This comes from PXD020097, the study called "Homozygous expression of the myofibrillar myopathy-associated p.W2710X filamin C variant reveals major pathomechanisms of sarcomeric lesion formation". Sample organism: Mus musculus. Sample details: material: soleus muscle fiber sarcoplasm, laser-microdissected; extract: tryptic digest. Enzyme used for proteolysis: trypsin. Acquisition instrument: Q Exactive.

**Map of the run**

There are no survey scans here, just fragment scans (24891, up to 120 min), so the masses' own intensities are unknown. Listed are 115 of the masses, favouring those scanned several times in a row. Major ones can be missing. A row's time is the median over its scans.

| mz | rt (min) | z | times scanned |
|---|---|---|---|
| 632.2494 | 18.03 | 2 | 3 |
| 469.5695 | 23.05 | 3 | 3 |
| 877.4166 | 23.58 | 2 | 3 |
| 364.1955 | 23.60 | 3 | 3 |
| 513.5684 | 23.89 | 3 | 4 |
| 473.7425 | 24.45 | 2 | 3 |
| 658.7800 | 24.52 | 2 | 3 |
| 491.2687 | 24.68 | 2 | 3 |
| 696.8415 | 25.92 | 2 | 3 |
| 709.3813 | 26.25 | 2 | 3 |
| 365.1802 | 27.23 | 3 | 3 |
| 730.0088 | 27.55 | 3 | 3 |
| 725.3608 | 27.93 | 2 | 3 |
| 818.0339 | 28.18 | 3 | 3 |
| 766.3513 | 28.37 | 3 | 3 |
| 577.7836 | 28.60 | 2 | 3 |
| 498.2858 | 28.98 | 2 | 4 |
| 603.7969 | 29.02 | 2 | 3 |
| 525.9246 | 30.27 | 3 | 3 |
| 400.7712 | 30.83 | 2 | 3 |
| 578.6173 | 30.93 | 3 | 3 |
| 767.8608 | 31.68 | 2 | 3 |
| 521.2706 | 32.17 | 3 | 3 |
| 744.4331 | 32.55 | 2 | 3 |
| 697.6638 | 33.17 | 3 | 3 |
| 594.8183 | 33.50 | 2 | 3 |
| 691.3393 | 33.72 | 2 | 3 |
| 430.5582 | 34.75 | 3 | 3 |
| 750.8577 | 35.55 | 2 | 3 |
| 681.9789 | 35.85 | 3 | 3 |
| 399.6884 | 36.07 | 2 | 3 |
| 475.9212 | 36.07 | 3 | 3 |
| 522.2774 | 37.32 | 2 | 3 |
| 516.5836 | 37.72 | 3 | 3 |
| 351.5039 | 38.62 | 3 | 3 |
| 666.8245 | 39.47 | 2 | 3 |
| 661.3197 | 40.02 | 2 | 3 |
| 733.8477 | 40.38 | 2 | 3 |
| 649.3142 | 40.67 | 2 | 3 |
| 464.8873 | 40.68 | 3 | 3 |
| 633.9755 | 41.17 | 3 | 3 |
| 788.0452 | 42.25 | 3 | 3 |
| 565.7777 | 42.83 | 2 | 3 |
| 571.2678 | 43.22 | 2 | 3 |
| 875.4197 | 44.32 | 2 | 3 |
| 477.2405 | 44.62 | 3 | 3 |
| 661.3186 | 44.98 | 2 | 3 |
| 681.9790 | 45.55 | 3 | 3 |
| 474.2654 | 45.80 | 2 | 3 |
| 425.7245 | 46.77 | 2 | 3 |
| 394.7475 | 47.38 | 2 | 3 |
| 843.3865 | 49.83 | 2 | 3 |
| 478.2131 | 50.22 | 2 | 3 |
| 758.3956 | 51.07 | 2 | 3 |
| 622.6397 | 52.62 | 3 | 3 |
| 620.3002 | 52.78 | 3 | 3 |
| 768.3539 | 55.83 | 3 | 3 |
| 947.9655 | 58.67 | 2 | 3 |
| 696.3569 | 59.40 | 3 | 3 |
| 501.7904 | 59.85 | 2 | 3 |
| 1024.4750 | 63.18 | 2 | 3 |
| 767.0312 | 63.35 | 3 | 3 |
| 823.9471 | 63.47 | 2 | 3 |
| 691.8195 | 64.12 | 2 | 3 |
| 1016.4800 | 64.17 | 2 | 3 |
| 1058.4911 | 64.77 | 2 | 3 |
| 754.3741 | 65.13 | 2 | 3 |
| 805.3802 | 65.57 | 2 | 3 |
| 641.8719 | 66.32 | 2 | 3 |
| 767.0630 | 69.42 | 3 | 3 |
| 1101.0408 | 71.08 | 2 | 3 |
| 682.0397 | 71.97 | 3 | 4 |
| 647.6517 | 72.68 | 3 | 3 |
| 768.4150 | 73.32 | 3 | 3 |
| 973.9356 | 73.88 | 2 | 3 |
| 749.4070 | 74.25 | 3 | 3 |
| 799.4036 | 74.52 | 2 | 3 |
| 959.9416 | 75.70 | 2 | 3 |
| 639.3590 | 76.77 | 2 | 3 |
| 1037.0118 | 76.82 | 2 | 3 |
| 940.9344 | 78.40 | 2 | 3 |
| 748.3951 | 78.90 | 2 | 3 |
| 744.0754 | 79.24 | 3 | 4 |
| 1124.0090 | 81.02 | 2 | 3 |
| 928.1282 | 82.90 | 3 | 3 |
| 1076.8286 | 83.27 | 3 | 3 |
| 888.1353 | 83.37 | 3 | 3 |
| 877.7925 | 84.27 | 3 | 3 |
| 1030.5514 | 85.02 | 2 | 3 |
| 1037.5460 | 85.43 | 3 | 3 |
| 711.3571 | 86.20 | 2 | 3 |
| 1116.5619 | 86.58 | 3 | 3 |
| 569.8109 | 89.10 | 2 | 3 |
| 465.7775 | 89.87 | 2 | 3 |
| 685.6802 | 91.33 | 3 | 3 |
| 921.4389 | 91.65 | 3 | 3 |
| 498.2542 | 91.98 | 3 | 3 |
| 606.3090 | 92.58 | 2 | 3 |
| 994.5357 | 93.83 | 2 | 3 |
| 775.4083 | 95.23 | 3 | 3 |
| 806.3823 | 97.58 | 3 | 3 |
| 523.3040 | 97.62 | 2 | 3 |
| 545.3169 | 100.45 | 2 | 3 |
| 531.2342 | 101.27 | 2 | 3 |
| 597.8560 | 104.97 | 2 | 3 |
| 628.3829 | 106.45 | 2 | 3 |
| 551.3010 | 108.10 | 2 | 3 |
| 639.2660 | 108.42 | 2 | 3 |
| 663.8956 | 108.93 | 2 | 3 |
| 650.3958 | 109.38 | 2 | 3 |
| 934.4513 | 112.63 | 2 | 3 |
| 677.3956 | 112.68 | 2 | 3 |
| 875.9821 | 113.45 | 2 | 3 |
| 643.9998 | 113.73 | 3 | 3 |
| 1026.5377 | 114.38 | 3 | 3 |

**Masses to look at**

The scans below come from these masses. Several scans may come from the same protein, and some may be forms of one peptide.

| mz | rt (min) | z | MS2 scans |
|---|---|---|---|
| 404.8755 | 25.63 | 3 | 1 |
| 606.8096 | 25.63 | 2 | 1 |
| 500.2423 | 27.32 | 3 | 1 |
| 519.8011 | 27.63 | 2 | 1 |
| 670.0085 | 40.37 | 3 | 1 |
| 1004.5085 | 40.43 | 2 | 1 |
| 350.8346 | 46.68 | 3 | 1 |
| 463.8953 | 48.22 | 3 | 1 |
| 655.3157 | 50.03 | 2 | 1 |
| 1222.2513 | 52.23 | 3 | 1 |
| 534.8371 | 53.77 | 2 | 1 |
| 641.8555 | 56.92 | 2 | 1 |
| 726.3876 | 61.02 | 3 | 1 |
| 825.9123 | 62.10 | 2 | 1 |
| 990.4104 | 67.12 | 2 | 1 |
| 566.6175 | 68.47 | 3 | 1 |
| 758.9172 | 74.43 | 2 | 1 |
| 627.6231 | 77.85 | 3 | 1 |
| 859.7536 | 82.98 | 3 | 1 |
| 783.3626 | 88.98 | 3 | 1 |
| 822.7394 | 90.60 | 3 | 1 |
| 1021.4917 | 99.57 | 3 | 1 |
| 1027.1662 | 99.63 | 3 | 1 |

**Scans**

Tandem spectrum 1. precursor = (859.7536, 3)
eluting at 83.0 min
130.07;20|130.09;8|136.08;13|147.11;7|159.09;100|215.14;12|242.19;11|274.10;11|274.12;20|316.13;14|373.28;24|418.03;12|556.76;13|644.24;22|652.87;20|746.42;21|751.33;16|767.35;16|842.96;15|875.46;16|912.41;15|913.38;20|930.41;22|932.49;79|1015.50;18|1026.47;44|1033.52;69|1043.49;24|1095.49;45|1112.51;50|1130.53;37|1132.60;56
Interpreted peaks: 147.11 y1 +K | 373.28 y3 +LL | 746.42 y6 +C[+57.0215]NV | 875.46 y7 +E | 932.49 y8 +G | 1033.52 y9 +T | 1132.60 y10 +V | 767.35 b7 | 930.41 b8 +Y | 1043.49 b9 +L | 1130.53 b10 +S | 130.09 y1-NH3 | 242.19 y2-H2O | 912.41 b8-H2O | 913.38 b8-NH3 | 1026.47 b9-NH3 | 1112.51 b10-H2O | 556.76 b10-H2O^2+ | 1015.50 a9 | 274.12 internal SW | 316.13 internal WE | 136.08 Y immonium | 159.09 W immonium
Top hit: QGPHFAEYLSWEVTGEC[+57.0215]NVLLK
Certainty: confident, 99%

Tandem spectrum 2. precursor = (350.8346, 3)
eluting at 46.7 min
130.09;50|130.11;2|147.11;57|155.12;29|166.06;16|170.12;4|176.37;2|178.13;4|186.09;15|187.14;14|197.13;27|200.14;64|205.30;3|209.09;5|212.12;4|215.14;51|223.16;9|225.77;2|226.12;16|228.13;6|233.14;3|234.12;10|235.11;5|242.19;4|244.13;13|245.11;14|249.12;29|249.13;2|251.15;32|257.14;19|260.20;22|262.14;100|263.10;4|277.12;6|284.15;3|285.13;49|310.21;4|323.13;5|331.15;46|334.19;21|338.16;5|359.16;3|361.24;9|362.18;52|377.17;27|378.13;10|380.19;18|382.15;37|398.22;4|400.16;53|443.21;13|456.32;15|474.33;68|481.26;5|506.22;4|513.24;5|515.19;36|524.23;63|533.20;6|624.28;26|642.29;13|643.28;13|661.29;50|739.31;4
Interpreted peaks: 147.11 y1 +K | 262.14 y2 +D | 377.17 y3 +D | 524.23 y4 +F | 661.29 y5 +H | 331.15 y5^2+ | 277.12 b2 +FE | 130.09 y1-NH3 | 244.13 y2-H2O | 245.11 y2-NH3 | 359.16 y3-H2O | 506.22 y4-H2O | 643.28 y5-H2O | 443.21 y7-H2O^2+ | 249.12 a2 | 362.18 internal EIH-H2O | 378.13 internal FDD | 380.19 internal EIH | 398.22 internal IHF | 400.16 internal HFD | 513.24 internal IHFD | 515.19 internal HFDD
Top hit: FEIHFDDK
Certainty: confident, 99%

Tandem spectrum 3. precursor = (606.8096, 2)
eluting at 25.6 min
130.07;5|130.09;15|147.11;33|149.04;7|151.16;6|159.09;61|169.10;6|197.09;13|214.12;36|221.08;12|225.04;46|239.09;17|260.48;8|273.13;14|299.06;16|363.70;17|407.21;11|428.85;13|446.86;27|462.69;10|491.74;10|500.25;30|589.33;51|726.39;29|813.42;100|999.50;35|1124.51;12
Interpreted peaks: 147.11 y1 +K | 589.33 y6 | 726.39 y7 +H | 363.70 y7^2+ | 813.42 y8 +S | 407.21 y8^2+ | 999.50 y9 +W | 500.25 y9^2+ | 214.12 b2 +VN | 130.09 y1-NH3 | 491.74 y9-NH3^2+ | 197.09 b2-NH3 | 159.09 W immonium
Top hit: VNWSHNGTGIK
Certainty: confident, 99%

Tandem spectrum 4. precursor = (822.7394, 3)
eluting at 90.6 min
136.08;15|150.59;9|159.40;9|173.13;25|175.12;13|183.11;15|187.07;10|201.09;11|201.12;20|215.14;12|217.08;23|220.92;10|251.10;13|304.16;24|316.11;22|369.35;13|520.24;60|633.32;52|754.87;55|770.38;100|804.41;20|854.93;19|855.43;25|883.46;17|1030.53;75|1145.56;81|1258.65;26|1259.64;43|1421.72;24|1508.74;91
Interpreted peaks: 175.12 y1 +R | 304.16 y2 +E | 520.24 y4 +SE | 633.32 y5 +L | 770.38 y6 +H | 883.46 y7 +L | 1030.53 y8 +F | 1145.56 y9 +D | 1258.65 y10 +I | 1421.72 y11 +Y | 1508.74 y12 +S | 754.87 y12^2+ | 804.41 y13^2+ +V | 854.93 y14^2+ +T | 201.12 b2 +IS | 183.11 b2-H2O | 173.13 a2 | 187.07 internal EG | 215.14 internal LT | 217.08 internal SE | 251.10 internal SY | 316.11 internal EGE | 136.08 Y immonium | 855.43 y14^2+ iso1
Top hit: ISEGEELTVSYIDFLHLSEER
Certainty: confident, 99%

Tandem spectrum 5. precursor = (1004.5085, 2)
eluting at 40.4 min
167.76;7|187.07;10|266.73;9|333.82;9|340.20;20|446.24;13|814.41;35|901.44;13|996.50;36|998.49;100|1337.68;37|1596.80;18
Interpreted peaks: 446.24 y4 | 814.41 y8 | 901.44 y9 +S | 998.49 y10 +P | 1337.68 y13 +PNK | 187.07 b2 +DA | 340.20 internal PNK
Top hit: DALLGSNPNKPSPPSSPSSR
Certainty: fairly confident, 90%

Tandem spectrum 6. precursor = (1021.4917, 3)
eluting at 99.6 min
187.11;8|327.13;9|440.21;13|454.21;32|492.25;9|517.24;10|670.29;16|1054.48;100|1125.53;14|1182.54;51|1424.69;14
Interpreted peaks: 454.21 y3 +C[+57.0215]FK | 670.29 y5 +SE | 1054.48 y9 | 1125.53 y10 +A | 1182.54 y11 +G | 327.13 b3-H2O | 440.21 b4-H2O | 187.11 internal VS
Top hit: ENTLYQFQVSAMNIAGLGAPSTVSEC[+57.0215]FK
Certainty: tentative, 60%

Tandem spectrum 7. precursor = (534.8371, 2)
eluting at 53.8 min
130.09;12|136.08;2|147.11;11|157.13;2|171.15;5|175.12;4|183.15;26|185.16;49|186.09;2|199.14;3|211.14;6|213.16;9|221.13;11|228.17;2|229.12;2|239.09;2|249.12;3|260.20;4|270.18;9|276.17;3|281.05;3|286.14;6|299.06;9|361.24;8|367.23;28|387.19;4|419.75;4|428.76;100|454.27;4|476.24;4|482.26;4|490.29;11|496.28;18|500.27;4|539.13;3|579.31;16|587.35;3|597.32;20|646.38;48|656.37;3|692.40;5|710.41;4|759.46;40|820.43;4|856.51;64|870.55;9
Interpreted peaks: 147.11 y1 +K | 260.20 y2 +I | 361.24 y3 +T | 490.29 y4 +E | 646.38 y5 +K[+27.9949] | 759.46 y6 +L | 856.51 y7 +P | 428.76 y7^2+ | 213.16 b2 +LV | 130.09 y1-NH3 | 419.75 y7-H2O^2+ | 185.16 a2 | 183.15 internal PL-CO | 211.14 internal PL | 270.18 internal LK[+27.9949] | 286.14 internal K[+27.9949]E | 367.23 internal PLK[+27.9949] | 387.19 internal K[+27.9949]ET | 496.28 internal PLK[+27.9949]E | 500.27 internal LK[+27.9949]ET | 597.32 internal PLK[+27.9949]ET | 710.41 internal PLK[+27.9949]ETI
Top hit: LVPLK[+27.9949]ETIK
Certainty: fairly confident, 90%

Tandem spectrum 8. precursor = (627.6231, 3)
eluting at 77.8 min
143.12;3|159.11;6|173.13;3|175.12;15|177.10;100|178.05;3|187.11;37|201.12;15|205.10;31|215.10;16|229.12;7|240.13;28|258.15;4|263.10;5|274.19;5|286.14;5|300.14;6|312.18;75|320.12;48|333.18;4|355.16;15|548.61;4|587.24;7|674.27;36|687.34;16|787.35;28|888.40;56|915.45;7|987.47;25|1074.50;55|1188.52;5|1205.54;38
Interpreted peaks: 175.12 y1 +R | 312.18 y2 +H | 587.24 y4 +C[+57.0215]D | 674.27 y5 +S | 787.35 y6 +L | 888.40 y7 +T | 987.47 y8 +V | 1074.50 y9 +S | 1205.54 y10 +M | 205.10 b2 +GF | 320.12 b3 +D | 1188.52 y10-NH3 | 177.10 a2 | 159.11 internal SV-CO | 173.13 internal VT-CO | 187.11 internal SV | 201.12 internal VT | 215.10 internal DV | 240.13 internal VAS-H2O | 258.15 internal VAS | 263.10 internal FD | 286.14 internal DVA
Top hit: GFDVASVMSVTLSC[+57.0215]DHR
Certainty: confident, 99%

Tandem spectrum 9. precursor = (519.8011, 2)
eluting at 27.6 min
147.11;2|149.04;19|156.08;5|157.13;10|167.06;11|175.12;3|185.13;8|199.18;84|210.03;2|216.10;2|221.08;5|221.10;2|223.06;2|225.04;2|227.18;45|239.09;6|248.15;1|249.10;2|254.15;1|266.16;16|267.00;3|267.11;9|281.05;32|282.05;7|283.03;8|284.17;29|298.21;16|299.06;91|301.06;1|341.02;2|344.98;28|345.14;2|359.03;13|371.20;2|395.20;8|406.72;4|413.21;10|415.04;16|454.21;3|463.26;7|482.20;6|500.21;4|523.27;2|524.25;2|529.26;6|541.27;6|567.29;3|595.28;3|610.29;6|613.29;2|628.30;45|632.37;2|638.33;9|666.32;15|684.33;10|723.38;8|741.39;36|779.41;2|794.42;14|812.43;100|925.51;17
Interpreted peaks: 147.11 y1 +K | 284.17 y2 +H | 413.21 y3 +E | 541.27 y4 +Q | 628.30 y5 +S | 741.39 y6 +L | 371.20 y6^2+ | 812.43 y7 +A | 406.72 y7^2+ | 925.51 y8 +L | 463.26 y8^2+ | 227.18 b2 +LL | 298.21 b3 +A | 266.16 y2-H2O | 395.20 y3-H2O | 523.27 y4-H2O | 524.25 y4-NH3 | 610.29 y5-H2O | 723.38 y6-H2O | 794.42 y7-H2O | 199.18 a2 | 157.13 internal LA-CO | 185.13 internal LA | 216.10 internal SQ | 249.10 internal EH-H2O | 267.11 internal EH | 345.14 internal SQE | 482.20 internal SQEH
Top hit: LLALSQEHK
Certainty: confident, 99%

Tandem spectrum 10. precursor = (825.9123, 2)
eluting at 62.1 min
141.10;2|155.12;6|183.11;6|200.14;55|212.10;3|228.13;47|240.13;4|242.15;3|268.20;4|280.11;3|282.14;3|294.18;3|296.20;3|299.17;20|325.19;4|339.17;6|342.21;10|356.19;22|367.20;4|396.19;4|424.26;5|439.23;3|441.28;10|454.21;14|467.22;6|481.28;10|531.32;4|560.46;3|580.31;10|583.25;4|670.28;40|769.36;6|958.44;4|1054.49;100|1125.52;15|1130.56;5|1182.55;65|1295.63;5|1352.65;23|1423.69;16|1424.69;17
Interpreted peaks: 294.18 y2 +FK | 454.21 y3 +C[+57.0215] | 583.25 y4 +E | 670.28 y5 +S | 769.36 y6 +V | 1054.49 y9 +PST | 1125.52 y10 +A | 1182.55 y11 +G | 1295.63 y12 +L | 1352.65 y13 +G | 1423.69 y14 +A | 228.13 b2 +NI | 299.17 b3 +A | 356.19 b4 +G | 282.14 b3-NH3 | 339.17 b4-NH3 | 580.31 b7-NH3 | 200.14 a2 | 242.15 internal IAG | 1424.69 y14 iso1
Top hit: NIAGLGAPSTVSEC[+57.0215]FK
Certainty: confident, 99%

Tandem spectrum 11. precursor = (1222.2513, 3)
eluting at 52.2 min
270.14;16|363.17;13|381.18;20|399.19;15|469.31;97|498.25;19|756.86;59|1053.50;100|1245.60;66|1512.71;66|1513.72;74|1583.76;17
Interpreted peaks: 469.31 y4 | 1512.71 y13 | 756.86 y13^2+ | 1583.76 y14 +A | 1053.50 y19^2+ | 1245.60 y23^2+ | 399.19 b4-H2O | 498.25 b5-H2O | 1513.72 y13 iso1
Top hit: EVSTVSESVQEPLSSPPQEAAPEEEQSQSEPPKK
Certainty: tentative, 60%

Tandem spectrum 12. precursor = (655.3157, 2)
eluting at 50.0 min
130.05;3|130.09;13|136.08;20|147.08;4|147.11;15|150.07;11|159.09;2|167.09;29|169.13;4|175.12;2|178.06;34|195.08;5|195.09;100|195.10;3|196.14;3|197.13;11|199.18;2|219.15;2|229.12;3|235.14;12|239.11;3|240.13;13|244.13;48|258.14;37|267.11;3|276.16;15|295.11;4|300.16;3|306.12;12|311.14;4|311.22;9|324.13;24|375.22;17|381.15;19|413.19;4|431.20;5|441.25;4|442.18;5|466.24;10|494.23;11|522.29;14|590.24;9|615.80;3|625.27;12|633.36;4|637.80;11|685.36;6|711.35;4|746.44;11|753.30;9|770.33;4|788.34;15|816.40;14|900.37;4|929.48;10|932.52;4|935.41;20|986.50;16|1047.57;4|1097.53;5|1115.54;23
Interpreted peaks: 147.11 y1 +K | 276.16 y2 +E | 375.22 y3 +V | 522.29 y4 +F | 685.36 y5 +Y | 816.40 y6 +M | 929.48 y7 +I | 986.50 y8 +G | 1115.54 y9 +E | 195.09 b2 +GH | 324.13 b3 +E | 381.15 b4 +G | 494.23 b5 +I | 625.27 b6 +M | 788.34 b7 +Y | 935.41 b8 +F | 130.09 y1-NH3 | 258.14 y2-H2O | 1097.53 y9-H2O | 306.12 b3-H2O | 770.33 b7-H2O | 167.09 a2 | 466.24 a5 | 229.12 internal VE | 239.11 internal HE-CO | 267.11 internal HE | 295.11 internal MY | 300.16 internal EGI | 311.14 internal YF | 442.18 internal MYF | 136.08 Y immonium
Top hit: GHEGIMYFVEK
Certainty: confident, 99%

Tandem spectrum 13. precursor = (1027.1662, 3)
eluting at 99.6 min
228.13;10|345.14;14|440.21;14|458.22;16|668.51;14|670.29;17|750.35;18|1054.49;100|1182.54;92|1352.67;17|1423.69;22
Interpreted peaks: 670.29 y5 | 1054.49 y9 | 1182.54 y11 +GA | 1423.69 y14 +AGL | 345.14 b3 +ENT | 458.22 b4 +L | 440.21 b4-H2O | 228.13 internal QV
Top hit: ENTLYQFQVSAM[+15.9949]NIAGLGAPSTVSEC[+57.0215]FK as its M+1 isotope
Certainty: fairly confident, 85%

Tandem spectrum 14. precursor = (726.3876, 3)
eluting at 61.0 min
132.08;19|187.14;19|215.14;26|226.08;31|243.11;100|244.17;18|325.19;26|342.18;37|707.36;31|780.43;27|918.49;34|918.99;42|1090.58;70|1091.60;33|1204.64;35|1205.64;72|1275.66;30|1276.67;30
Interpreted peaks: 780.43 y6 | 1090.58 y9 +PGK[+27.9949] | 1204.64 y10 +N | 1275.66 y11 +A | 918.49 y16^2+ | 243.11 b2 +NQ | 342.18 b3 +V | 226.08 b2-NH3 | 325.19 internal QVP | 918.99 y16^2+ iso1
Top hit: NQVPINVHANPGK[+27.9949]YIIESR
Certainty: doubtful, 30%

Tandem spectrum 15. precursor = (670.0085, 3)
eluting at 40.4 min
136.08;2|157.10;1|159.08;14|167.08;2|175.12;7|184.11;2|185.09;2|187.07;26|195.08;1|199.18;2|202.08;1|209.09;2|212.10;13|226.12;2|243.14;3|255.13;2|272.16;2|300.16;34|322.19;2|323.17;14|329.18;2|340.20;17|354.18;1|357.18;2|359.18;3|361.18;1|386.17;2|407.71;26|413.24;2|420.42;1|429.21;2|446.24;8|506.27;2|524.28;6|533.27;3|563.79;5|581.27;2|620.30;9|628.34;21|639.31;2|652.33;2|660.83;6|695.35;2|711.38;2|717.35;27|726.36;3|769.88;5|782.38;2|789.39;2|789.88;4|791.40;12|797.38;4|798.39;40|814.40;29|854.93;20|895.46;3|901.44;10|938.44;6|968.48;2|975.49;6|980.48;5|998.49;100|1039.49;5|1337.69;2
The same neutral mass as scan 5, in a different charge state and at about the same time. The peaks in common include scan 5's b2, y4, y8, y9, y10 and y13.
Interpreted peaks: 175.12 y1 +R | 446.24 y4 +PSS | 533.27 y5 +S | 620.30 y6 +S | 717.35 y7 +P | 359.18 y7^2+ | 814.40 y8 +P | 407.71 y8^2+ | 901.44 y9 +S | 998.49 y10 +P | 563.79 y11^2+ +K | 1337.69 y13 +PN | 726.36 y14^2+ +N | 769.88 y15^2+ +S | 798.39 y16^2+ +G | 854.93 y17^2+ +L | 187.07 b2 +DA | 300.16 b3 +L | 413.24 b4 +L | 429.21 y4-NH3 | 797.38 y8-NH3 | 980.48 y10-H2O | 660.83 y13-NH3^2+ | 789.39 y16-H2O^2+ | 789.88 y16-NH3^2+ | 159.08 a2 | 272.16 a3 | 157.10 internal PS-CO | 167.08 internal PS-H2O | 184.11 internal NP-CO | 185.09 internal PS | 202.08 internal SN | 212.10 internal NP | 243.14 internal NK | 340.20 internal PNK | 524.28 internal PNKPS
Top hit: DALLGSNPNKPSPPSSPSSR
Certainty: confident, 99%

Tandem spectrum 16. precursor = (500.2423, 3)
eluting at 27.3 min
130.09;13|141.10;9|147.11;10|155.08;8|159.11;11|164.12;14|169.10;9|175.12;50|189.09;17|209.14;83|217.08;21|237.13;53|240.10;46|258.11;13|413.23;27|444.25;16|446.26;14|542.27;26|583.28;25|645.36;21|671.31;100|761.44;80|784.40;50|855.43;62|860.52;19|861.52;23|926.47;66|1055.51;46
Interpreted peaks: 175.12 y1 +R | 413.23 y3 +TH | 542.27 y4 +E | 671.31 y5 +E | 784.40 y6 +L | 855.43 y7 +A | 926.47 y8 +A | 1055.51 y9 +E | 583.28 y10-H2O^2+ | 169.10 b2-H2O | 159.11 a2 | 189.09 internal SE-CO | 217.08 internal SE | 240.10 internal EQ-H2O | 258.11 internal EQ
Top hit: VSEQEAALEETHR
Certainty: confident, 99%

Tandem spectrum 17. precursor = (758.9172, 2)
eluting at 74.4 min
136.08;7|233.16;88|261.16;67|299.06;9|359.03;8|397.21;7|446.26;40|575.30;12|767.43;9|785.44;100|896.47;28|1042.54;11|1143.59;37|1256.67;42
Interpreted peaks: 446.26 y4 | 575.30 y5 +E | 785.44 y7 +PL | 1042.54 y9 +EQ | 1143.59 y10 +T | 1256.67 y11 +L | 261.16 b2 +IF | 767.43 y7-H2O | 896.47 y8-NH3 | 233.16 a2 | 397.21 internal PLEG
Top hit: IFLTEQPLEGLEK
Certainty: confident, 99%

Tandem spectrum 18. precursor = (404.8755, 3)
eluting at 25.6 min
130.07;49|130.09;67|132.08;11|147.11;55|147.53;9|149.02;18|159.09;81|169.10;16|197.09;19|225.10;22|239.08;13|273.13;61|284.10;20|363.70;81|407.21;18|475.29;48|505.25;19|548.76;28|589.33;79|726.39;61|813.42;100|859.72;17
The same neutral mass as scan 3, in a different charge state and at about the same time. The peaks in common include scan 3's y1, y6, y7, y7^2+, y8 and y8^2+.
Interpreted peaks: 147.11 y1 +K | 475.29 y5 | 589.33 y6 +N | 726.39 y7 +H | 363.70 y7^2+ | 813.42 y8 +S | 407.21 y8^2+ | 130.09 y1-NH3 | 548.76 y10-NH3^2+ | 197.09 b2-NH3 | 225.10 internal SH | 159.09 W immonium
Top hit: VNWSHNGTGIK
Certainty: confident, 99%

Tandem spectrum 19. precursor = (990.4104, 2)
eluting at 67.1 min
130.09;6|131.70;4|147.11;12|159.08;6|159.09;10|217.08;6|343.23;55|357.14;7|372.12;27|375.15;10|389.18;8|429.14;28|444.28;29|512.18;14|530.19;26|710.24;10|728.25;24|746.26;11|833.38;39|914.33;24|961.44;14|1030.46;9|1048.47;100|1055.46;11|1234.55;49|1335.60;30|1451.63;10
Interpreted peaks: 147.11 y1 +K | 343.23 y3 +PV | 444.28 y4 +T | 833.38 y7 +C[+57.0215]ND | 961.44 y8 +Q | 1048.47 y9 +S | 1234.55 y10 +W | 1335.60 y11 +T | 372.12 b3 +C[+39.9949]EV | 429.14 b4 +G | 530.19 b5 +T | 746.26 b7 +DT | 130.09 y1-NH3 | 1030.46 y9-H2O | 512.18 b5-H2O | 728.25 b7-H2O | 914.33 b8-H2O | 159.08 internal GT | 217.08 internal TD | 375.15 internal GTDT | 159.09 W immonium
Top hit: C[+39.9949]EVGTDTWSQC[+57.0215]NDTPVK
Certainty: leaning, 70%

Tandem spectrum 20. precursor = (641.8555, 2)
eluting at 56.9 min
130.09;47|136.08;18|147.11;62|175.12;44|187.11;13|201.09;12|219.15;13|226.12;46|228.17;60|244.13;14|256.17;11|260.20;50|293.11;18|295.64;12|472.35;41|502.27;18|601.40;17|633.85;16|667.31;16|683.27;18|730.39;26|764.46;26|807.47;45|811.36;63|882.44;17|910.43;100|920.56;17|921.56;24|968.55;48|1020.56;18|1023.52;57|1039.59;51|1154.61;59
Interpreted peaks: 147.11 y1 +K | 260.20 y2 +L | 472.35 y4 +VI | 601.40 y5 +E | 764.46 y6 +Y | 968.55 y8 +GF | 1039.59 y9 +A | 1154.61 y10 +D | 244.13 b2 +KD | 811.36 b7 | 910.43 b8 +V | 1023.52 b9 +I | 130.09 y1-NH3 | 226.12 b2-H2O | 293.11 internal YE | 136.08 Y immonium
Top hit: KDAGFYEVILK
Certainty: confident, 99%

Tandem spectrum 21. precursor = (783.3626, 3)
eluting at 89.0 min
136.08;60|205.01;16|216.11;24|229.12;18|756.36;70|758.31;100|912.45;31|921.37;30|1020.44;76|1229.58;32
Interpreted peaks: 756.36 y6 | 912.45 y8 +GV | 1229.58 y11 +EST | 758.31 b7 | 921.37 b8 +Y | 1020.44 b9 +V | 216.11 a1 | 229.12 internal VE | 136.08 Y immonium
Top hit: [+57.0215]-WGEAGAEYVVESTGVFTTMEK
Certainty: doubtful, 35%

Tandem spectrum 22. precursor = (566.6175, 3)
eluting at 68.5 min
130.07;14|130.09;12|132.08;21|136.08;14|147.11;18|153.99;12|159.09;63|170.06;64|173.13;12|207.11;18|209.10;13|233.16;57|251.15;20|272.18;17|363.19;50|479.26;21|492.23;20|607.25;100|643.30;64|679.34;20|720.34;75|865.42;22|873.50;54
Interpreted peaks: 147.11 y1 +K | 363.19 y3 +SE | 492.23 y4 +E | 607.25 y5 +D | 720.34 y6 +L | 643.30 y11^2+ | 865.42 b7 | 130.09 y1-NH3 | 272.18 a2 | 209.10 internal HA | 251.15 internal IH | 159.09 W immonium
Top hit: WIIHADELLDESEK
Certainty: confident, 99%

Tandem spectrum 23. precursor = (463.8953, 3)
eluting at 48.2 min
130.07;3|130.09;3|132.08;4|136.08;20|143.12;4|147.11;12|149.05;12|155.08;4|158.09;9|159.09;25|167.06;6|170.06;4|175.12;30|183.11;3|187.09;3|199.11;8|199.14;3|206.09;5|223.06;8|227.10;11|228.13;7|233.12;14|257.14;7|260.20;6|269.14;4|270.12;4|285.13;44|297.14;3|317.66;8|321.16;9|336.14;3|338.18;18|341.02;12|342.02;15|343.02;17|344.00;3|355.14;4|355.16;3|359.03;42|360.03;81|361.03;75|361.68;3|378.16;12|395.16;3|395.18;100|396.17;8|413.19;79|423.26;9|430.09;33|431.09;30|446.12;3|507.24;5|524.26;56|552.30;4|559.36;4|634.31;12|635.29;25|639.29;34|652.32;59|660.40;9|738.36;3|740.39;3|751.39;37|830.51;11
Interpreted peaks: 175.12 y1 +R | 338.18 y2 +Y | 524.26 y3 +W | 652.32 y4 +Q | 751.39 y5 +V | 285.13 b2 +HF | 413.19 b3 +Q | 639.29 b5 +PE | 738.36 b6 +V | 158.09 y1-NH3 | 321.16 y2-NH3 | 507.24 y3-NH3 | 634.31 y4-H2O | 635.29 y4-NH3 | 395.18 b3-H2O | 396.17 b3-NH3 | 257.14 a2 | 199.11 internal PE-CO | 227.10 internal PE | 228.13 internal VQ | 355.16 internal QPE | 136.08 Y immonium | 159.09 W immonium
Top hit: HFQPEVQWYR
Certainty: confident, 99%

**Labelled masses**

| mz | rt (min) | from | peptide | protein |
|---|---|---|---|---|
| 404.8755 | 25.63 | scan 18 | VNWSHNGTGIK | Myom1 |
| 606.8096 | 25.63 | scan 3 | VNWSHNGTGIK | Myom1 |
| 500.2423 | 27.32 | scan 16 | VSEQEAALEETHR | Dmd |
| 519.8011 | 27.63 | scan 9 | LLALSQEHK | Myom1 |
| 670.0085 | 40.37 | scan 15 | DALLGSNPNKPSPPSSPSSR | Myom1 |
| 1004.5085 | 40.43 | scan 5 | DALLGSNPNKPSPPSSPSSR | Myom1 |
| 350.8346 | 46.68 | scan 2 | FEIHFDDK | Myom1 |
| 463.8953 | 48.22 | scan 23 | HFQPEVQWYR | Myom1 |
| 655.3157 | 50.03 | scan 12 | GHEGIMYFVEK | Myom1 |
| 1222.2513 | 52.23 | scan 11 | EVSTVSESVQEPLSSPPQEAAPEEEQSQSEPPKK (uncertain) | Myom1, if the peptide is right |
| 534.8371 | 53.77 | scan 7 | LVPLK[+27.9949]ETIK | Atp5f1b |
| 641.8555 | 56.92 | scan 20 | KDAGFYEVILK | Myom1 |
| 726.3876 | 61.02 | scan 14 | NQVPINVHANPGK[+27.9949]YIIESR (only a guess) | Myom1, if the peptide is right |
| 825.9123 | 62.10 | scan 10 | NIAGLGAPSTVSEC[+57.0215]FK | Myom1 |
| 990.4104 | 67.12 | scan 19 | C[+39.9949]EVGTDTWSQC[+57.0215]NDTPVK (uncertain) | Myom1, if the peptide is right |
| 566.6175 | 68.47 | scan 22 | WIIHADELLDESEK | Dmd |
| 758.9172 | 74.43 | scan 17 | IFLTEQPLEGLEK | Dmd |
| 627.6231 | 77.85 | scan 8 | GFDVASVMSVTLSC[+57.0215]DHR | Dlat |
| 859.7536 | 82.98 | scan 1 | QGPHFAEYLSWEVTGEC[+57.0215]NVLLK | Myom1 |
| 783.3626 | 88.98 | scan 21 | [+57.0215]-WGEAGAEYVVESTGVFTTMEK (only a guess) | Gapdh, if the peptide is right |
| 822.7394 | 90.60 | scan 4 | ISEGEELTVSYIDFLHLSEER | Smyd1 |
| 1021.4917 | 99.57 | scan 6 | ENTLYQFQVSAMNIAGLGAPSTVSEC[+57.0215]FK (uncertain) | Myom1, if the peptide is right |
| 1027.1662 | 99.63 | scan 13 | ENTLYQFQVSAM[+15.9949]NIAGLGAPSTVSEC[+57.0215]FK as its M+1 isotope | Myom1 |

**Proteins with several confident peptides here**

- Scans 1, 2, 3, 5, 9, 10, 12, 13, 15, 18, 20 and 23: 10 peptides of Myomesin-1 (Myom1, Q62234). These scans cover residues 383-390, 416-425, 645-655, 852-871, 985-1012, 1214-1222, 1338-1359, 1403-1413 and 1472-1482 of its 1667 residues. Scans 6, 11, 14 and 19 may belong here too.
- Scans 16, 17 and 22: 3 peptides of Dystrophin (Dmd, P11531). These scans cover residues 1696-1709, 2670-2682 and 2864-2876 of its 3678 residues.